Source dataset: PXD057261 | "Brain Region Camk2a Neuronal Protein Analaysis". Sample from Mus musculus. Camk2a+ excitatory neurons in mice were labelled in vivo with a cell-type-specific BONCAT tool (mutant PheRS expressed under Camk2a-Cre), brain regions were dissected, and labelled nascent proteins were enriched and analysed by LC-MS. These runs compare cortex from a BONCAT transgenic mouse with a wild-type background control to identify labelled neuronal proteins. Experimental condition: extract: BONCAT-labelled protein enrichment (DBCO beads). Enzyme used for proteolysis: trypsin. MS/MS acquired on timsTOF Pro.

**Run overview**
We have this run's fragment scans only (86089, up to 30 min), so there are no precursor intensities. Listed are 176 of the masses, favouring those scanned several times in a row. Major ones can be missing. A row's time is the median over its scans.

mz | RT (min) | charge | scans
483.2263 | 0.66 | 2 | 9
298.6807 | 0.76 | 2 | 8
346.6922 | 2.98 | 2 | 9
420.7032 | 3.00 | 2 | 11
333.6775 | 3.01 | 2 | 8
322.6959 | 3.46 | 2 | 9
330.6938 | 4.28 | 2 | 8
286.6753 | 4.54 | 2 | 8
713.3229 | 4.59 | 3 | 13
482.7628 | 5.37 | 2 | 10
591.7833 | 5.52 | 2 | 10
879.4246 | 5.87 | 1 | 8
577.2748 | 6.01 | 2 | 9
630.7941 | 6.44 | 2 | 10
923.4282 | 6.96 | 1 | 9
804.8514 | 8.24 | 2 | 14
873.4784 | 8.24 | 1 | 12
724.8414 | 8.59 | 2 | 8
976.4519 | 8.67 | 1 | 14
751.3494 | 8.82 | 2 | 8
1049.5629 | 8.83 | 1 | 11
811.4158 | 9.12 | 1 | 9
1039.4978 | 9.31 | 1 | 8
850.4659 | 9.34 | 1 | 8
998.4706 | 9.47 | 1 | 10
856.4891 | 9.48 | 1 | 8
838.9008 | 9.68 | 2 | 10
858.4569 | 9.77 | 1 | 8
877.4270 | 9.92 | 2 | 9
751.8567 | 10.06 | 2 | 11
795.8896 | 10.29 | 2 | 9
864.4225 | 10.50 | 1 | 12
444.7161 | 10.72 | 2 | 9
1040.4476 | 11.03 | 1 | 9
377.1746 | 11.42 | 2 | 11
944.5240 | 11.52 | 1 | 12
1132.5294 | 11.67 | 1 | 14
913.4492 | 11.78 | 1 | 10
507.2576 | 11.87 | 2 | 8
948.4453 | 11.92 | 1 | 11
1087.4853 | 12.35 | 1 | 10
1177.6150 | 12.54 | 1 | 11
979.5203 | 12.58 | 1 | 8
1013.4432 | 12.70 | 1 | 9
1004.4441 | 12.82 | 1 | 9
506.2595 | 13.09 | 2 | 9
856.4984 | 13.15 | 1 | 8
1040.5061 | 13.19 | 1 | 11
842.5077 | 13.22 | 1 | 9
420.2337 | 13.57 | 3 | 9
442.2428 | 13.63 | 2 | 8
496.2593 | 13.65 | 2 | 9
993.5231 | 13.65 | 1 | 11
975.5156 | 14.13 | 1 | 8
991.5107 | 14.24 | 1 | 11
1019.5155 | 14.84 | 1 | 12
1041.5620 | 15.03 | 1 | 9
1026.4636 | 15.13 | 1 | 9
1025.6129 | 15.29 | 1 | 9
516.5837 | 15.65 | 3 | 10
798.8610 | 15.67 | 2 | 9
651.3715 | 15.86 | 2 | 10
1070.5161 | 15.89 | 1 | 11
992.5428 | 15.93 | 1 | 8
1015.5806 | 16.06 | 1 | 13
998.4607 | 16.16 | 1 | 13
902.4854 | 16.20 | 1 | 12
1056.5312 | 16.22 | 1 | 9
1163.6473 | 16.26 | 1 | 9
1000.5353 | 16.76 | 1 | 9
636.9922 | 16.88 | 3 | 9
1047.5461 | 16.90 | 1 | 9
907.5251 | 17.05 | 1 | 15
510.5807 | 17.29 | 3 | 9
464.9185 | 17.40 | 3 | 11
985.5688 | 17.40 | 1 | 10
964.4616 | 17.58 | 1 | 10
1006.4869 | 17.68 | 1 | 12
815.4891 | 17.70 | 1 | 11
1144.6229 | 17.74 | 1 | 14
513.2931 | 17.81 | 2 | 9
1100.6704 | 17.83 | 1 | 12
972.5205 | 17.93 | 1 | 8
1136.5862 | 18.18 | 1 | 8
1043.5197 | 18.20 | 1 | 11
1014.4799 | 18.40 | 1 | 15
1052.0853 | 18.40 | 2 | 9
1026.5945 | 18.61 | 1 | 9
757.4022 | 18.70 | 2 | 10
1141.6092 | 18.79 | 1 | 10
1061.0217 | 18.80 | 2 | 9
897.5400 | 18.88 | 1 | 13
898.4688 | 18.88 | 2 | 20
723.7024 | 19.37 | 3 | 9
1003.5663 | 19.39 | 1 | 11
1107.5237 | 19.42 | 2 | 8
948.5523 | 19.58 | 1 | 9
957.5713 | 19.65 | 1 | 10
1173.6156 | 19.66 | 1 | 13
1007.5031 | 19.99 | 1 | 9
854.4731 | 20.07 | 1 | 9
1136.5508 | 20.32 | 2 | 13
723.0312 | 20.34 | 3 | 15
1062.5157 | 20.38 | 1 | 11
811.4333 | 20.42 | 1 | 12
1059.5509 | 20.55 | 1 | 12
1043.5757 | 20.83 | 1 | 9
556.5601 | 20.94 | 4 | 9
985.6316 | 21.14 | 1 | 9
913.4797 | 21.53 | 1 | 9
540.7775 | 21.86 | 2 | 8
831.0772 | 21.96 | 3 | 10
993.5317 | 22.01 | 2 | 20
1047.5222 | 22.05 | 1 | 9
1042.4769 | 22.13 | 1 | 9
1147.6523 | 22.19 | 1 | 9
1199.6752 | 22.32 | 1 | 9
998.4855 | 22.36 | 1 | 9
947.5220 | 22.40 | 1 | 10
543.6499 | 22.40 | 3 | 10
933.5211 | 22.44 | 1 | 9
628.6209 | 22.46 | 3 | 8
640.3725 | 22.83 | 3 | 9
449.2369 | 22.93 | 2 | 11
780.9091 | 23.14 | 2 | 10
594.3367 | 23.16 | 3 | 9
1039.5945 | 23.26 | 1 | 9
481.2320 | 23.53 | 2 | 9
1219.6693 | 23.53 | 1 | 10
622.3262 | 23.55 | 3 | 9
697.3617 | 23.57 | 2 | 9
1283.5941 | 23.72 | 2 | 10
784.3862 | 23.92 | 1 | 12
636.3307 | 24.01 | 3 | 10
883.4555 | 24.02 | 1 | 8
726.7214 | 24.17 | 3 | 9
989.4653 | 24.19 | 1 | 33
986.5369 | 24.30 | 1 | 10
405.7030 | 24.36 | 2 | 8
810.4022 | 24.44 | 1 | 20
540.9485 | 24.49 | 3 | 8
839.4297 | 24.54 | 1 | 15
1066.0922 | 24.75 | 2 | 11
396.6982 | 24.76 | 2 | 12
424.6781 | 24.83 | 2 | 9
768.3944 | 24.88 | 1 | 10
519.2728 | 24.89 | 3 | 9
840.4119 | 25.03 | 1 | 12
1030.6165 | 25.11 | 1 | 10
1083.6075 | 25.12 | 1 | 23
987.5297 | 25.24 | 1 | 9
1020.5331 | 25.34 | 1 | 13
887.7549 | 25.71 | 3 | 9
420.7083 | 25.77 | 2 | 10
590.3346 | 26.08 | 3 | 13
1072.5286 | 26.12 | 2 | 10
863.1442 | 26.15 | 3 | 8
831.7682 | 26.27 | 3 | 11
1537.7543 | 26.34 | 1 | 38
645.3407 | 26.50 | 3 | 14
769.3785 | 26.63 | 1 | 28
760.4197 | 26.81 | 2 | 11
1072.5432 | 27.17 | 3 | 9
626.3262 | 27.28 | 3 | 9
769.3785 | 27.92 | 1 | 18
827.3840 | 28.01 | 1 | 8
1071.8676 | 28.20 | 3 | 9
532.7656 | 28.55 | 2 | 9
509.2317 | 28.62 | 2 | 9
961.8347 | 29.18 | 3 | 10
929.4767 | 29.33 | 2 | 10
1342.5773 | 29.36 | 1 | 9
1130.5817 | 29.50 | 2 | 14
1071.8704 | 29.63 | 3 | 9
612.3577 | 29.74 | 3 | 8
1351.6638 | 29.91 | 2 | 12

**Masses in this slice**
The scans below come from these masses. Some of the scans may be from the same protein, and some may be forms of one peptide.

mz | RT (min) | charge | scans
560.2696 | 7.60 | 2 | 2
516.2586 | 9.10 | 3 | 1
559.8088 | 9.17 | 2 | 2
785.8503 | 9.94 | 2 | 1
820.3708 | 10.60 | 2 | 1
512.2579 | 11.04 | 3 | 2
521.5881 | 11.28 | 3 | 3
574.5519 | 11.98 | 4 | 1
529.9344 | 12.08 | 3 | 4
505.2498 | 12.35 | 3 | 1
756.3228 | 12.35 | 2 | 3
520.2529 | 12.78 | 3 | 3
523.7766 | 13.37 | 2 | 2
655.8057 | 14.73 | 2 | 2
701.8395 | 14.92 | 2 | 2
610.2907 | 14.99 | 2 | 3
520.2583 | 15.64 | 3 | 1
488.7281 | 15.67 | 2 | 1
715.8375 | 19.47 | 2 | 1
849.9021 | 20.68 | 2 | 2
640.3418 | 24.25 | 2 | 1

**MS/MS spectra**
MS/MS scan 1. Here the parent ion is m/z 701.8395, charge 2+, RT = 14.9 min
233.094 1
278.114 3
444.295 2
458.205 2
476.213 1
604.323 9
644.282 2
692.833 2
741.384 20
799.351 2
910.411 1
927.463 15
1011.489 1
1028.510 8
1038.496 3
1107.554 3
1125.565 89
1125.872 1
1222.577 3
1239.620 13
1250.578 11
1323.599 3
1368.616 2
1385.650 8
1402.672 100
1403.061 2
Peak identities:
444.295  y4
604.323  y5 +C[Carbamidomethyl]
741.384  y6 +H
927.463  y7 +W
1028.510  y8 +T
1125.565  y9 +P
1239.620  y10 +N
278.114  b2 +YN
476.213  b4 +PT
799.351  b6 +WH
1011.489  y8-NH3
1107.554  y9-H2O
1222.577  y10-NH3
458.205  b4-H2O
644.282  b5-H2O
692.833  prec-H2O++
1402.672  prec
Peptide matches: {"YNPTWHC[Carbamidomethyl]IVGR": 0.99}

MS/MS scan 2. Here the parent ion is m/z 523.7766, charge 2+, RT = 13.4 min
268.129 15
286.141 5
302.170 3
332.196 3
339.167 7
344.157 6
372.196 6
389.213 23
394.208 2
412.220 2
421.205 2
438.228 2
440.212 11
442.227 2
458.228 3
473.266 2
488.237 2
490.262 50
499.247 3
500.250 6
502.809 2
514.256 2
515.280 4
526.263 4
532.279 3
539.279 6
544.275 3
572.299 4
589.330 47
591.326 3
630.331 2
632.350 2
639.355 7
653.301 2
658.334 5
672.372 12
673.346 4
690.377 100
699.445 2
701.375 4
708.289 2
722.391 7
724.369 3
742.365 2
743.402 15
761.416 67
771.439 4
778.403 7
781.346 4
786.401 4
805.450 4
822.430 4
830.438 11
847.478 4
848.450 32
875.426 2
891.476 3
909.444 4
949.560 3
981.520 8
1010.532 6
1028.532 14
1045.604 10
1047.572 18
Peak identities:
389.213  y3 +DVR
526.263  y4 +H
639.355  y5 +L
786.401  y6 +M[Oxidation]
658.334  b5
722.391  y6-CH4SO
Peptide matches: {"FIM[Oxidation]LHDVR": 0.45}

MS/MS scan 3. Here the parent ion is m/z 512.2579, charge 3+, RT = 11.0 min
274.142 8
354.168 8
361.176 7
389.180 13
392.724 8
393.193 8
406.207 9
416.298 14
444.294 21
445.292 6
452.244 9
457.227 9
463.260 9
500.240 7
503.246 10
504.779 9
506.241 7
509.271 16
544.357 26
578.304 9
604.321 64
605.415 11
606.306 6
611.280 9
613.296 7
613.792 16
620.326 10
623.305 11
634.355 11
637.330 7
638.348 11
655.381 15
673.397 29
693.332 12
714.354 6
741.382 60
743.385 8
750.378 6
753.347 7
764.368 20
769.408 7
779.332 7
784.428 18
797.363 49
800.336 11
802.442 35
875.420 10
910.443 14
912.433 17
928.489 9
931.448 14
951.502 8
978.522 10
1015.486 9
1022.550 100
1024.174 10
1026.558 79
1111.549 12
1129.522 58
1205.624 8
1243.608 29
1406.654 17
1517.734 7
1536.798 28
Compared with scan 1, the neutral mass is about 132.09 Da heavier. Shared peaks include scan 1's y4 and y6. Moved by the same mass: scan 1's b6 to 931.448 (b7 here).
Peak identities:
444.294  y4
741.382  y6 +HC[Carbamidomethyl]
1243.608  y10
1406.654  y11 +Y
406.207  b3 +KYN
604.321  b5 +PT
931.448  b7 +W[Trp->Kynurenin]H
1015.486  y8-NH3
1111.549  y9-H2O
613.296  y10-H2O++
613.792  y10-NH3++
389.180  b3-NH3
457.227  b7-H2O++
Peptide matches: {"KYNPTW[Trp->Kynurenin]HC[Carbamidomethyl]IVGR": 0.85}

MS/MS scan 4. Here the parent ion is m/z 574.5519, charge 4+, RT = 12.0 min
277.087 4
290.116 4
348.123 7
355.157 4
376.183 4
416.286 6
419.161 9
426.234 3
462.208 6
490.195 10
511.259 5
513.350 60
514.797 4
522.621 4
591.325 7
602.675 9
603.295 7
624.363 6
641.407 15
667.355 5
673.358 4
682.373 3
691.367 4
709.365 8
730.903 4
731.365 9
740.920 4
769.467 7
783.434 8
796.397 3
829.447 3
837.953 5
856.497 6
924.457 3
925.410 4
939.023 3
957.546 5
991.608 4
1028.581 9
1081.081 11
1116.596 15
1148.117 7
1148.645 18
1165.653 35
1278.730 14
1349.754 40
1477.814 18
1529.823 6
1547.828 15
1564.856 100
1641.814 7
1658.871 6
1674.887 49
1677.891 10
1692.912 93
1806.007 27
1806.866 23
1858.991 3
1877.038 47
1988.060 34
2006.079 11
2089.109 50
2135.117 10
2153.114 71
Peak identities:
513.350  y4
641.407  y5 +Q
769.467  y6 +Q
856.497  y7 +S
957.546  y8 +T
1028.581  y9 +A
514.797  y9++
1165.653  y10 +H
1278.730  y11 +L
1349.754  y12 +A
1477.814  y13 +Q
1564.856  y14 +S
1692.912  y15 +Q
1806.007  y16 +L
602.675  y16+++
1877.038  y17 +A
939.023  y17++
2006.079  y18 +E
2153.114  y19 +M[Oxidation]
290.116  b3 +AAM[Oxidation]
419.161  b4 +E
490.195  b5 +A
730.903  y13-NH3++
1547.828  y14-NH3
1674.887  y15-H2O
837.953  y15-H2O++
1988.060  y18-H2O
2089.109  y19-CH4SO
2135.117  y19-H2O
277.087  int M[Oxidation]E
348.123  int AM[Oxidation]E
Peptide matches: {"AAM[Oxidation]EALQSQALHATSQQPLRK": 0.99}

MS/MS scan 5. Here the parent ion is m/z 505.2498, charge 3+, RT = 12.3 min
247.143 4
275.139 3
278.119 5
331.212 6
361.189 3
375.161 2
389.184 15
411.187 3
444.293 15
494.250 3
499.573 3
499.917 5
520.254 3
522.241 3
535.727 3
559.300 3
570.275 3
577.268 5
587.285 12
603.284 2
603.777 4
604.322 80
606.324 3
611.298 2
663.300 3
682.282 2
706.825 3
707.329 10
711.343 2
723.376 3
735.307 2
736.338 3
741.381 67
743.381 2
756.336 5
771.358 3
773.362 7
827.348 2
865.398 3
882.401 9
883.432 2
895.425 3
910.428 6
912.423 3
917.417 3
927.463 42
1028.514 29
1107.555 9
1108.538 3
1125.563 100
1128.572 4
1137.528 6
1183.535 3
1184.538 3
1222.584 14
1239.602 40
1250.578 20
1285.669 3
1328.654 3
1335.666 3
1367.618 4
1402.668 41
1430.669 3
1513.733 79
Peak identities: none
Peptide matches: unidentified

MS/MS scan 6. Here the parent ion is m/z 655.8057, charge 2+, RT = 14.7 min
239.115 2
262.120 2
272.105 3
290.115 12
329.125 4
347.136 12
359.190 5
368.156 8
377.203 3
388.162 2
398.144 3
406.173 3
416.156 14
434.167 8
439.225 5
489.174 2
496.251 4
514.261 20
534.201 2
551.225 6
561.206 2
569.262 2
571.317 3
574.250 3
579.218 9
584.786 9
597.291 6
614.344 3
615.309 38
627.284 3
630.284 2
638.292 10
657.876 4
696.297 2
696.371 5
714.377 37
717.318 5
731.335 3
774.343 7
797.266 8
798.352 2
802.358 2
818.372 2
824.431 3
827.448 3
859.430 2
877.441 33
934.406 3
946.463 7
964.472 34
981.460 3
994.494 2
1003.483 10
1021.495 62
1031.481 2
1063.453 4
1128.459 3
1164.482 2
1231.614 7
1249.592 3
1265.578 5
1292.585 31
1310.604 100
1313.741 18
Peak identities:
377.203  y3 +ETK
514.261  y4 +H
615.309  y5 +T
714.377  y6 +V
877.441  y7 +Y
439.225  y7++
964.472  y8 +S
1021.495  y9 +G
584.786  y10++ +F
290.115  b2 +[Formyl]-NF
347.136  b3 +G
434.167  b4 +S
696.297  b6 +YV
934.406  b8 +TH
1063.453  b9 +E
359.190  y3-H2O
496.251  y4-H2O
696.371  y6-H2O
859.430  y7-H2O
946.463  y8-H2O
1003.483  y9-H2O
272.105  b2-H2O
329.125  b3-H2O
416.156  b4-H2O
579.218  b5-H2O
262.120  a2
406.173  a4
1310.604  prec
239.115  int TH
368.156  int THE
Peptide matches: {"[Formyl]-NFGSYVTHETK": 0.90}

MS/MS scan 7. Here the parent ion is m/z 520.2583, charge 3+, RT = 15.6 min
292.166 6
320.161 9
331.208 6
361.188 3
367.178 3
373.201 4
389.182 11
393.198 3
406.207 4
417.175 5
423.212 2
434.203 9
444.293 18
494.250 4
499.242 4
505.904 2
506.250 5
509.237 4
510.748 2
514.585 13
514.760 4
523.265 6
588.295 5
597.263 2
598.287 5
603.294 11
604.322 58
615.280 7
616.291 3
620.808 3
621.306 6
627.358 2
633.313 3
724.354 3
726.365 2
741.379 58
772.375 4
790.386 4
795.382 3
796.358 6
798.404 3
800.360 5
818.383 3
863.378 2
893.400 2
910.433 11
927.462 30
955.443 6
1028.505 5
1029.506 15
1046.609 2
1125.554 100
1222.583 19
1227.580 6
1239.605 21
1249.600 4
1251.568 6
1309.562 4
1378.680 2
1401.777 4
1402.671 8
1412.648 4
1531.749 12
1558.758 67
Against scan 3, this peptide measures about 24.00 Da heavier. Shared peaks include that scan's y4 and y6. Shifted by that mass: that scan's b7 to 955.443.
Peak identities:
331.208  y3 +VGR
444.293  y4 +I
604.322  y5 +C[Carbamidomethyl]
741.379  y6 +H
927.462  y7 +W
1028.505  y8 +T
514.760  y8++
1125.554  y9 +P
1239.605  y10 +N
1402.671  y11 +Y
320.161  b2 +[Formyl]-KY
434.203  b3 +N
818.383  b6 +PTW
955.443  b7 +H
724.354  y6-NH3
910.433  y7-NH3
506.250  y8-NH3++
1222.583  y10-NH3
417.175  b3-NH3
615.280  b5-NH3
292.166  a2
406.207  a3
790.386  a6
514.585  prec-NH3+++
1558.758  prec
597.263  int WHC[Carbamidomethyl]I
Peptide matches: {"[Formyl]-KYNPTWHC[Carbamidomethyl]IVGR": 0.90}

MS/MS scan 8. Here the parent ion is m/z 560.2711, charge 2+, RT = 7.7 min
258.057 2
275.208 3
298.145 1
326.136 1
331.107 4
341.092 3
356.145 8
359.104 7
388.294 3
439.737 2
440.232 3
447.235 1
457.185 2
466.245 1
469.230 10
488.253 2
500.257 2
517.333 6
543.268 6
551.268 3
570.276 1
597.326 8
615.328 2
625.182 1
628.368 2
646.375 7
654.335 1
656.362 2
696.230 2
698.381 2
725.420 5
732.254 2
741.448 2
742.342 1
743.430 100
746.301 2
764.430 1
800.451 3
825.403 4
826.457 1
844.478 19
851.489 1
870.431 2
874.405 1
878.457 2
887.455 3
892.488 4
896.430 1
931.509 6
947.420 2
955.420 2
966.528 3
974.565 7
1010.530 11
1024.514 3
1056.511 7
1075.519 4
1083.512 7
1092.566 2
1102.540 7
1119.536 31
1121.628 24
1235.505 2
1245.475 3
Peak identities:
275.208  y2 +KK
388.294  y3 +I
517.333  y4 +E
646.375  y5 +E
743.430  y6 +P
844.478  y7 +T
931.509  y8 +S
732.254  b6
628.368  y5-H2O
725.420  y6-H2O
826.457  y7-H2O
258.057  b2-H2O
359.104  b3-H2O
955.420  b8-H2O
551.268  prec-H2O++
1119.536  prec
356.145  int PEE
469.230  int PEEI
597.326  int PEEIK
Peptide matches: {"[Formyl]-C[Carbamidomethyl]STPEEIKK": 0.90}

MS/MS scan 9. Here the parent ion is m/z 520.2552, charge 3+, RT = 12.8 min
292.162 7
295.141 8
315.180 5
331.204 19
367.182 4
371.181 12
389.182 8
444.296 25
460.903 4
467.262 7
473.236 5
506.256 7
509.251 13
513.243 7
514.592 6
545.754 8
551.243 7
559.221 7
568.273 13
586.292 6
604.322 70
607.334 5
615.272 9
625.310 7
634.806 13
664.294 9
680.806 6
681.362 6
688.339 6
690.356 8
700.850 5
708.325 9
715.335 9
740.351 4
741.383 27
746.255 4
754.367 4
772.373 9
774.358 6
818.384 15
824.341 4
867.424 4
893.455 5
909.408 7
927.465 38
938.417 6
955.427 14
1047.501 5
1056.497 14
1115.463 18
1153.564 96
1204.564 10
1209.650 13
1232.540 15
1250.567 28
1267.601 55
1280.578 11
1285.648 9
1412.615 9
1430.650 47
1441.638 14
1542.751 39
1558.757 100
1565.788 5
The same precursor as scan 7, but 3 min earlier. A modification may sit on another residue here, which would move the fragments between the two sites. Shared peaks include that scan's b6, b7, y3, y4, y5, y6 and y7.
Peak identities:
331.204  y3 +VGR
444.296  y4 +I
604.322  y5 +C[Carbamidomethyl]
741.383  y6 +H
927.465  y7 +W
1056.497  y8 +T[Formyl]
1153.564  y9 +P
1267.601  y10 +N
1430.650  y11 +Y
292.162  b2 +KY
818.384  b6
955.427  b7 +H
1115.463  b8 +C[Carbamidomethyl]
568.273  y9-H2O++
1250.567  y10-NH3
625.310  y10-H2O++
389.182  b3-NH3
615.272  b5-NH3
938.417  b7-NH3
514.592  prec-NH3+++
1558.757  prec
Peptide matches: {"KYNPT[Formyl]WHC[Carbamidomethyl]IVGR": 0.90}

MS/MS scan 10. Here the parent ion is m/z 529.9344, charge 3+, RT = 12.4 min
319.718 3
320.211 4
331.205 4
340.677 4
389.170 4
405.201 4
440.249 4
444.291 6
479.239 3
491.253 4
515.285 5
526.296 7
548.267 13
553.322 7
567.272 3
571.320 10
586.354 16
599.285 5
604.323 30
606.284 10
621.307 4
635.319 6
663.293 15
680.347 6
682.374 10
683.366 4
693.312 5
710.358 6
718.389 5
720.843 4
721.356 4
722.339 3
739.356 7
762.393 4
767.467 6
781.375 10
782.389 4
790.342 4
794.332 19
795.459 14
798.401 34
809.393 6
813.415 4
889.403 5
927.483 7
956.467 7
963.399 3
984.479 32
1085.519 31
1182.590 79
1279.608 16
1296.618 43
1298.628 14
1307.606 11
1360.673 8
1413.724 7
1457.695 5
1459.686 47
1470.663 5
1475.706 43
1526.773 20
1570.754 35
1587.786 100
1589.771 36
Compared with scan 7, the neutral mass is about 29.03 Da heavier. Recurring here: that scan's y3, y4 and y5. Shifted by that mass: scan 7's b7 to 984.479.
Peak identities:
331.205  y3 +VGR
444.291  y4 +I
604.323  y5 +C[Carbamidomethyl]
798.401  y6 +H[Carbamidomethyl]
1085.519  y8 +TW
1182.590  y9 +P
1296.618  y10 +N
1459.686  y11 +Y
984.479  b7
781.375  y6-NH3
1279.608  y10-NH3
956.467  a7
1587.786  prec
567.272  int H[Carbamidomethyl]C[Carbamidomethyl]IV
Peptide matches: {"KYNPTWH[Carbamidomethyl]C[Carbamidomethyl]IVGR": 0.90}

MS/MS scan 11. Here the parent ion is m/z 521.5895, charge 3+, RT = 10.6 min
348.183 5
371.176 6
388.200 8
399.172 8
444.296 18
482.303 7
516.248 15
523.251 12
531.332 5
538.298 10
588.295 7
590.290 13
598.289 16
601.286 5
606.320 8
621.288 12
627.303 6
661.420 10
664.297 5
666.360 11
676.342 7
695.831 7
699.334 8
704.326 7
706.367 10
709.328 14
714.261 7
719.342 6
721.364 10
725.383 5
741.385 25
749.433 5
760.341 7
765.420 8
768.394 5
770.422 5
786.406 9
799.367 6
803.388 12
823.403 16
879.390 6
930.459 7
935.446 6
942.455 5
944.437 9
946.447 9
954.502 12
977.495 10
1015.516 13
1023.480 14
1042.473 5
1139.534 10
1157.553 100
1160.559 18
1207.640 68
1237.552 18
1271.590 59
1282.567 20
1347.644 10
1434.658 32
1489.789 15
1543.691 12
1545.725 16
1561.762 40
Peak identities:
444.296  y4
741.385  y6 +HC[Carbamidomethyl]
1157.553  y9 +PTW[Dioxidation]
1271.590  y10 +N
1434.658  y11 +Y
1042.473  y8-H2O
1139.534  y9-H2O
627.303  y10-H2O++
709.328  y11-NH3++
388.200  b3-H2O
Peptide matches: {"KYNPTW[Dioxidation]HC[Carbamidomethyl]IVGR": 0.30}

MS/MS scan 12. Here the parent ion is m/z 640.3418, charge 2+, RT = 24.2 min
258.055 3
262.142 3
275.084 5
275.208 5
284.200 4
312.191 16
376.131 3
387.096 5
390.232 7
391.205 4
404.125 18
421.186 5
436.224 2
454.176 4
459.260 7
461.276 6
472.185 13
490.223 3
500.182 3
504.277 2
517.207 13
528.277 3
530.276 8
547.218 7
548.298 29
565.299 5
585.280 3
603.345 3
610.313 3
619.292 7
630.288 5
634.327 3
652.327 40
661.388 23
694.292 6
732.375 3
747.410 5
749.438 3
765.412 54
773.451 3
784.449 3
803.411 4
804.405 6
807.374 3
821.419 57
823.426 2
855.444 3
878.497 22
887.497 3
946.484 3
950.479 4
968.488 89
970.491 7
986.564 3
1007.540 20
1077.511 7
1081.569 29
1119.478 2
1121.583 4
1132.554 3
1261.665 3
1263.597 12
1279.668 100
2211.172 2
Peak identities:
275.208  y2 +KK
390.232  y3 +D
461.276  y4 +A
661.388  y6 +LS
821.419  y7 +C[Carbamidomethyl]
968.488  y8 +F
1081.569  y9 +I
312.191  b3 +[Formyl]-AVI
459.260  b4 +F
619.292  b5 +C[Carbamidomethyl]
732.375  b6 +L
803.411  y7-H2O
950.479  y8-H2O
284.200  a3
1279.668  prec
Peptide matches: {"[Formyl]-AVIFC[Carbamidomethyl]LSADKK": 0.85}

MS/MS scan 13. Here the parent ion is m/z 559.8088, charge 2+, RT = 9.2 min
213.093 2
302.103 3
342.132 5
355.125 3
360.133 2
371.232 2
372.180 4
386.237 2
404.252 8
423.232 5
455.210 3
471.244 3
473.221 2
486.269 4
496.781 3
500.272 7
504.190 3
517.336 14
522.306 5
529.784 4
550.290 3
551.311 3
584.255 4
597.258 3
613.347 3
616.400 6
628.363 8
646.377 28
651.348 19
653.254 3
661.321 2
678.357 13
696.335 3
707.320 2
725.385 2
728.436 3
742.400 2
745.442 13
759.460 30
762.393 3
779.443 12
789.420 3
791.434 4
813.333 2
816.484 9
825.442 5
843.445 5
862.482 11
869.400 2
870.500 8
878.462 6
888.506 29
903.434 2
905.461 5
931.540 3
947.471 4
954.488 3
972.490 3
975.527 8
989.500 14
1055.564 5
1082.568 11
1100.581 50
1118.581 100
Peak identities:
404.252  y3 +KEK
517.336  y4 +L
646.377  y5 +E
759.460  y6 +L
888.506  y7 +E
473.221  b4
843.445  b7 +ELK
972.490  b8 +E
386.237  y3-H2O
628.363  y5-H2O
371.232  y6-H2O++
870.500  y7-H2O
486.269  y8-H2O++
342.132  b3-H2O
455.210  b4-H2O
584.255  b5-H2O
825.442  b7-H2O
954.488  b8-H2O
500.272  int ELKE
Peptide matches: {"ETELELKEK": 0.90}

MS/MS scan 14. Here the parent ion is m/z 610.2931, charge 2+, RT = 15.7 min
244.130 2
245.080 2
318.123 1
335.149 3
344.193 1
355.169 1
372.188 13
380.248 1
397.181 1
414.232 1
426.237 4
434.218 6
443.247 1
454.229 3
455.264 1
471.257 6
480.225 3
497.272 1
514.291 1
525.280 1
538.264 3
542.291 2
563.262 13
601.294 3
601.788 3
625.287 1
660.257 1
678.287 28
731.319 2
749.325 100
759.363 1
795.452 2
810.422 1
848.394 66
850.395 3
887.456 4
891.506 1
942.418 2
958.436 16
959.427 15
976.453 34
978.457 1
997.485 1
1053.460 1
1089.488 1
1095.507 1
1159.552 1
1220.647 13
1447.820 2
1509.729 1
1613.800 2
Peak identities:
335.149  y2 +C[Carbamidomethyl]R
434.218  y3 +V
563.262  y4 +E
678.287  y5 +D
749.325  y6 +A
848.394  y7 +V
976.453  y8 +Q
538.264  y9++ +V
244.130  b3 +SGV
372.188  b4 +Q
471.257  b5 +V
542.291  b6 +A
318.123  y2-NH3
731.319  y6-H2O
958.436  y8-H2O
959.427  y8-NH3
454.229  b5-NH3
344.193  a4
Peptide matches: {"SGVQVADEVC[Carbamidomethyl]R": 0.99}

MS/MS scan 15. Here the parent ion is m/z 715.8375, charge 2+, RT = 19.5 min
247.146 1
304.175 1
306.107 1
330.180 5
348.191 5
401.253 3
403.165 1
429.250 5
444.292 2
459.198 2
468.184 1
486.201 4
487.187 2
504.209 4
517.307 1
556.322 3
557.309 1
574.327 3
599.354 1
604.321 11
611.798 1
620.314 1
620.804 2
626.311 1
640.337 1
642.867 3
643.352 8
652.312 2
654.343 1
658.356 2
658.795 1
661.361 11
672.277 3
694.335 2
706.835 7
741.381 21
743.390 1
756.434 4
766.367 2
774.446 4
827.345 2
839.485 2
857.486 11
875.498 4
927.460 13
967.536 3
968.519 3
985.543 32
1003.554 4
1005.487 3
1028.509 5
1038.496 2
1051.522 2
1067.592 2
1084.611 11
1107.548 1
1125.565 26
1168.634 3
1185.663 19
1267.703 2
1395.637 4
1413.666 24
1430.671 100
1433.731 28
Compared with scan 1, the neutral mass is about 28.00 Da heavier. Shared peaks include scan 1's y4, y5, y6, y7, y8 and y9. Shifted by that mass: that scan's b2 to 306.107, b4 to 504.209, b6 to 827.345.
Peak identities:
444.292  y4
604.321  y5 +C[Carbamidomethyl]
741.381  y6 +H
927.460  y7 +W
1028.509  y8 +T
1125.565  y9 +P
620.314  y10++ +N
306.107  b2 +[Formyl]-YN
403.165  b3 +P
504.209  b4 +T
827.345  b6 +WH
1107.548  y9-H2O
611.798  y10-NH3++
486.201  b4-H2O
487.187  b4-NH3
672.277  b5-H2O
706.835  prec-H2O++
Peptide matches: {"[Formyl]-YNPTWHC[Carbamidomethyl]IVGR": 0.85}

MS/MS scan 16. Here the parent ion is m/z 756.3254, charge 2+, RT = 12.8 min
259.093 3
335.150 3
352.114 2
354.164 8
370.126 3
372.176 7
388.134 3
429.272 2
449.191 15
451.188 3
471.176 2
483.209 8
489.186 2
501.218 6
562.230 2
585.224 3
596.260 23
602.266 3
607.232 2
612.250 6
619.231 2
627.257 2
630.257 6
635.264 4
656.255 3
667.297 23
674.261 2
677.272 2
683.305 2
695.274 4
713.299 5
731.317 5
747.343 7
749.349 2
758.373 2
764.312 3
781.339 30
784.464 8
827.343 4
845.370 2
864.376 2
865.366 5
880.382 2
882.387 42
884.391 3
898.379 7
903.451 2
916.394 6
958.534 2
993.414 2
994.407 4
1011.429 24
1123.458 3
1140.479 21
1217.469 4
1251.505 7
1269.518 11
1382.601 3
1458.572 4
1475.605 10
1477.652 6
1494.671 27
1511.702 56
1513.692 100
Peak identities:
335.150  y2 +C[Carbamidomethyl]R
449.191  y3 +N
596.260  y4 +F
667.297  y5 +A
781.339  y6 +N
882.387  y7 +T
1011.429  y8 +E
1140.479  y9 +E
1269.518  y10 +E
635.264  y10++
1382.601  y11 +L
372.176  b3 +ELE
501.218  b4 +E
630.257  b5 +E
731.317  b6 +T
916.394  b8 +NA
764.312  y6-NH3
864.376  y7-H2O
865.366  y7-NH3
993.414  y8-H2O
994.407  y8-NH3
1123.458  y9-NH3
562.230  y9-NH3++
1251.505  y10-H2O
354.164  b3-H2O
483.209  b4-H2O
612.250  b5-H2O
713.299  b6-H2O
827.343  b7-H2O
898.379  b8-H2O
602.266  a5
259.093  int EE
370.126  int EEE-H2O
388.134  int EEE
Peptide matches: {"ELEEETNAFNC[Carbamidomethyl]R": 0.99}

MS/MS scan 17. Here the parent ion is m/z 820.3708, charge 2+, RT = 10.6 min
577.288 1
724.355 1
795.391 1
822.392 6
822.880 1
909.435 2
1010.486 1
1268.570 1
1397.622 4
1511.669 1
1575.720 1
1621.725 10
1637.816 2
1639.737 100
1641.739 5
Compared with scan 16, the neutral mass is about 128.09 Da heavier. Moved by the same mass: that scan's y3 to 577.288 (y4 here), y4 to 724.355 (y5 here), y5 to 795.391 (y6 here), y6 to 909.435 (y7 here), y7 to 1010.486 (y8 here).
Peak identities:
577.288  y4
724.355  y5 +F
795.391  y6 +A
909.435  y7 +N
1010.486  y8 +T
1268.570  y10 +EE
1397.622  y11 +E
1639.737  prec
Peptide matches: {"ELEEETNAFNC[Carbamidomethyl]RK": 0.90}

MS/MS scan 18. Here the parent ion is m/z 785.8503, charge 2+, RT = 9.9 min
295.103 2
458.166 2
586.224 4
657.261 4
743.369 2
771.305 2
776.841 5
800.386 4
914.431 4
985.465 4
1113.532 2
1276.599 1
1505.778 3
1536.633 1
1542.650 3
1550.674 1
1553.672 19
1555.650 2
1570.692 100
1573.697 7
Peak identities:
743.369  y6
800.386  y7 +G
914.431  y8 +N
985.465  y9 +A
1113.532  y10 +Q
1276.599  y11 +Y
295.103  b2 +[Formyl]-HE
458.166  b3 +Y
586.224  b4 +Q
657.261  b5 +A
771.305  b6 +N
776.841  prec-H2O++
1570.692  prec
Peptide matches: {"[Formyl]-HEYQANGPEDLNR": 0.85}

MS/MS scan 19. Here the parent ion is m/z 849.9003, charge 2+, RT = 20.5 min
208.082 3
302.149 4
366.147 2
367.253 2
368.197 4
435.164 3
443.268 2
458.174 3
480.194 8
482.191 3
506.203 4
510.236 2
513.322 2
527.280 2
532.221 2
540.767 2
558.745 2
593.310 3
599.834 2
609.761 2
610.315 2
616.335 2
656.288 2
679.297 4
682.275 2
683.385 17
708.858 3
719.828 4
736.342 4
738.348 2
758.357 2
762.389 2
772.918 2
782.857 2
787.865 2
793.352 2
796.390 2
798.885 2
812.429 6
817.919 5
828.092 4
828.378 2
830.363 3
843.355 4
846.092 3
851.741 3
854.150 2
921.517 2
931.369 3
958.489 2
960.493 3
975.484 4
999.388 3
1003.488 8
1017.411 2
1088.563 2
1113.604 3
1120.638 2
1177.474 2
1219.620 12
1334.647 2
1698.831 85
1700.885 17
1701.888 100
Peak identities:
683.385  y6
812.429  y7 +E
975.484  y8 +Y
1219.620  y10 +PF
610.315  y10++
366.147  b3 +FAM[Oxidation]
480.194  b4 +N
302.149  b3-CH4SO
999.388  b8-NH3
Peptide matches: {"FAM[Oxidation]NPFYEPNSPIR": 0.90}

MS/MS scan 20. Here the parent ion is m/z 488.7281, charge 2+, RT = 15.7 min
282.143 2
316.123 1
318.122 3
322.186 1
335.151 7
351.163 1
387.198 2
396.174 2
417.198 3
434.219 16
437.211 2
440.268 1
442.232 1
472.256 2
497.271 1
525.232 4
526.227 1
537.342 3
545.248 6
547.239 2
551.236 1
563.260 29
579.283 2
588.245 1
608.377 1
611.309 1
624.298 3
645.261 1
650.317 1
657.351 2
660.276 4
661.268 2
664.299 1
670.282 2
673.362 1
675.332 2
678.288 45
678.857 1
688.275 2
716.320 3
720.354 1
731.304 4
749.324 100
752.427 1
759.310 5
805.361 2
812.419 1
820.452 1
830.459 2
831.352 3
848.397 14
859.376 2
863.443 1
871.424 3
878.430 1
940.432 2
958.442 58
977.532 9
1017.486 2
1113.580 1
Against scan 14, the neutral mass is about 243.13 Da lighter. Shared peaks include that scan's y2, y3, y4, y5, y6 and y7.
Peak identities:
335.151  y2 +C[Carbamidomethyl]R
434.219  y3 +V
563.260  y4 +E
678.288  y5 +D
749.324  y6 +A
848.397  y7 +V
318.122  y2-NH3
417.198  y3-NH3
545.248  y4-H2O
660.276  y5-H2O
661.268  y5-NH3
731.304  y6-H2O
282.143  b3-NH3
525.232  b5-H2O
624.298  b6-H2O
Peptide matches: {"QVADEVC[Carbamidomethyl]R": 0.99}

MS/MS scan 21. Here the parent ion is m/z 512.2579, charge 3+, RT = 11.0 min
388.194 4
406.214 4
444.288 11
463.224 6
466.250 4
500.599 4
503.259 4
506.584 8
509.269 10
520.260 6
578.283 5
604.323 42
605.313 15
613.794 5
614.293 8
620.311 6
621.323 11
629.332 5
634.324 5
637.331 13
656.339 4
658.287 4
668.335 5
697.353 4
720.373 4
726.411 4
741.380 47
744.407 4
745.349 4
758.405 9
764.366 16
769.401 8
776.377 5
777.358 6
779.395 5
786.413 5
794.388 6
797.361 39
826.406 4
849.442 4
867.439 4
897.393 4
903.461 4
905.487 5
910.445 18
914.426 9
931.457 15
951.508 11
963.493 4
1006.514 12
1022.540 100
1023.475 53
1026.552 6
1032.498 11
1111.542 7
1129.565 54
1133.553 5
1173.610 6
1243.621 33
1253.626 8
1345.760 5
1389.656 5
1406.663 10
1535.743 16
The same precursor as scan 3 and at about the same time. Shared peaks include that scan's b3, b7, y4, y6, y10 and y11.
Peak identities:
444.288  y4
604.323  y5 +C[Carbamidomethyl]
741.380  y6 +H
1032.498  y8 +TW[Trp->Kynurenin]
1129.565  y9 +P
1243.621  y10 +N
1406.663  y11 +Y
406.214  b3 +KYN
503.259  b4 +P
794.388  b6 +TW[Trp->Kynurenin]
931.457  b7 +H
1111.542  y9-H2O
613.794  y10-NH3++
1389.656  y11-NH3
388.194  b3-H2O
776.377  b6-H2O
777.358  b6-NH3
914.426  b7-NH3
506.584  prec-NH3+++
Peptide matches: {"KYNPTW[Trp->Kynurenin]HC[Carbamidomethyl]IVGR": 0.90}

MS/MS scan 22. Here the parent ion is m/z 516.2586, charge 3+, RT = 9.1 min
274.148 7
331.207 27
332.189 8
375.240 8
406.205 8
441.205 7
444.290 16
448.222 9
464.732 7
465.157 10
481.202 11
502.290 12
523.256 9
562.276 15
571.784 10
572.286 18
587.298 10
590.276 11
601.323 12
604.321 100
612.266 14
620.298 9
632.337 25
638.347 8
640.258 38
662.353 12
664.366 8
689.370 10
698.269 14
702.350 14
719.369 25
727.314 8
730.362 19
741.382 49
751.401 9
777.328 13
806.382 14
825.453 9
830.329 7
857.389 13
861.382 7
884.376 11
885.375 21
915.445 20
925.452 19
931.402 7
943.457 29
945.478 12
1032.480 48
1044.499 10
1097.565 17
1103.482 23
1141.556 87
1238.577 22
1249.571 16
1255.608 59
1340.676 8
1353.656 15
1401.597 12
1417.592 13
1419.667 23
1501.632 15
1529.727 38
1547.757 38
Compared with scan 10, the neutral mass is about 41.03 Da lighter. The peaks in common include that scan's y3 and y4. Shifted by that mass: that scan's b7 to 943.457, y8 to 1044.499, y9 to 1141.556, y10 to 1255.608.
Peak identities:
331.207  y3 +VGR
444.290  y4 +I
741.382  y6 +HC[Carbamidomethyl]
1044.499  y8 +TW[Oxidation]
1141.556  y9 +P
1255.608  y10 +N
406.205  b3 +KYN
604.321  b5 +PT
806.382  b6 +W[Oxidation]
943.457  b7 +H
1103.482  b8 +C[Carbamidomethyl]
587.298  y5-NH3
562.276  y9-H2O++
1238.577  y10-NH3
915.445  a7
698.269  int PTW[Oxidation]HC[Carbamidomethyl]
Peptide matches: {"KYNPTW[Oxidation]HC[Carbamidomethyl]IVGR": 0.75}

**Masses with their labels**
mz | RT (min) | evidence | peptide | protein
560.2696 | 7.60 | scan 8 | [Formyl]-C[Carbamidomethyl]STPEEIKK | Dstn
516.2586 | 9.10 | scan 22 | KYNPTW[Oxidation]HC[Carbamidomethyl]IVGR (uncertain) | Dynll1 (or a close relative), if the peptide is right
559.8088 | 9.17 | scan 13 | ETELELKEK | Septin8
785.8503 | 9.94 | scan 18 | [Formyl]-HEYQANGPEDLNR | Dstn
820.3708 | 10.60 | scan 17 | ELEEETNAFNC[Carbamidomethyl]RK | Septin8
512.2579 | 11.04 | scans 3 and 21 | KYNPTW[Trp->Kynurenin]HC[Carbamidomethyl]IVGR | Dynll1 (or a close relative)
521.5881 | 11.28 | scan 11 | KYNPTW[Dioxidation]HC[Carbamidomethyl]IVGR (only a guess) | Dynll1 (or a close relative), if the peptide is right
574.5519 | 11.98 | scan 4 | AAM[Oxidation]EALQSQALHATSQQPLRK | Septin8
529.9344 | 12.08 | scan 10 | KYNPTWH[Carbamidomethyl]C[Carbamidomethyl]IVGR | Dynll1 (or a close relative)
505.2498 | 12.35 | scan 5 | unlabelled | -
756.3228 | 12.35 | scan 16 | ELEEETNAFNC[Carbamidomethyl]R | Septin8
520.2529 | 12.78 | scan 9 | KYNPT[Formyl]WHC[Carbamidomethyl]IVGR | Dynll1 (or a close relative)
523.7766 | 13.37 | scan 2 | FIM[Oxidation]LHDVR (only a guess) | Trappc2, if the peptide is right
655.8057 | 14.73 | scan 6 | [Formyl]-NFGSYVTHETK | Dynll1 (or a close relative)
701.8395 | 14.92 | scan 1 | YNPTWHC[Carbamidomethyl]IVGR | Dynll1 (or a close relative)
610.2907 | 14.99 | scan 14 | SGVQVADEVC[Carbamidomethyl]R | Dstn
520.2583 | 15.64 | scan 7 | [Formyl]-KYNPTWHC[Carbamidomethyl]IVGR | Dynll1 (or a close relative)
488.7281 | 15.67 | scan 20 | QVADEVC[Carbamidomethyl]R | Dstn
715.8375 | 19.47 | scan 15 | [Formyl]-YNPTWHC[Carbamidomethyl]IVGR | Dynll1 (or a close relative)
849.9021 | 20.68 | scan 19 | FAM[Oxidation]NPFYEPNSPIR | Trappc2
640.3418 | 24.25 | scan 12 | [Formyl]-AVIFC[Carbamidomethyl]LSADKK | Dstn

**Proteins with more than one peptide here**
- Scans 1, 3, 6, 7, 9, 10, 15 and 21: 3 peptides of Dynein light chain 1, cytoplasmic (Dynll1, P63168). These scans cover residues 49-71 of its 89 residues. Each could also come from a close relative. Scans 11 and 22 may belong here too.
- Scans 4, 13, 16 and 17: 4 peptides of Septin-8 (Septin8, Q8CHH9). These scans cover residues 354-362 and 390-423 of its 429 residues.
- Scans 8, 12, 14, 18 and 20: 5 peptides of Destrin (Dstn, Q9R0P5). These scans cover residues 3-13, 23-31, 35-45 and 133-145 of its 165 residues.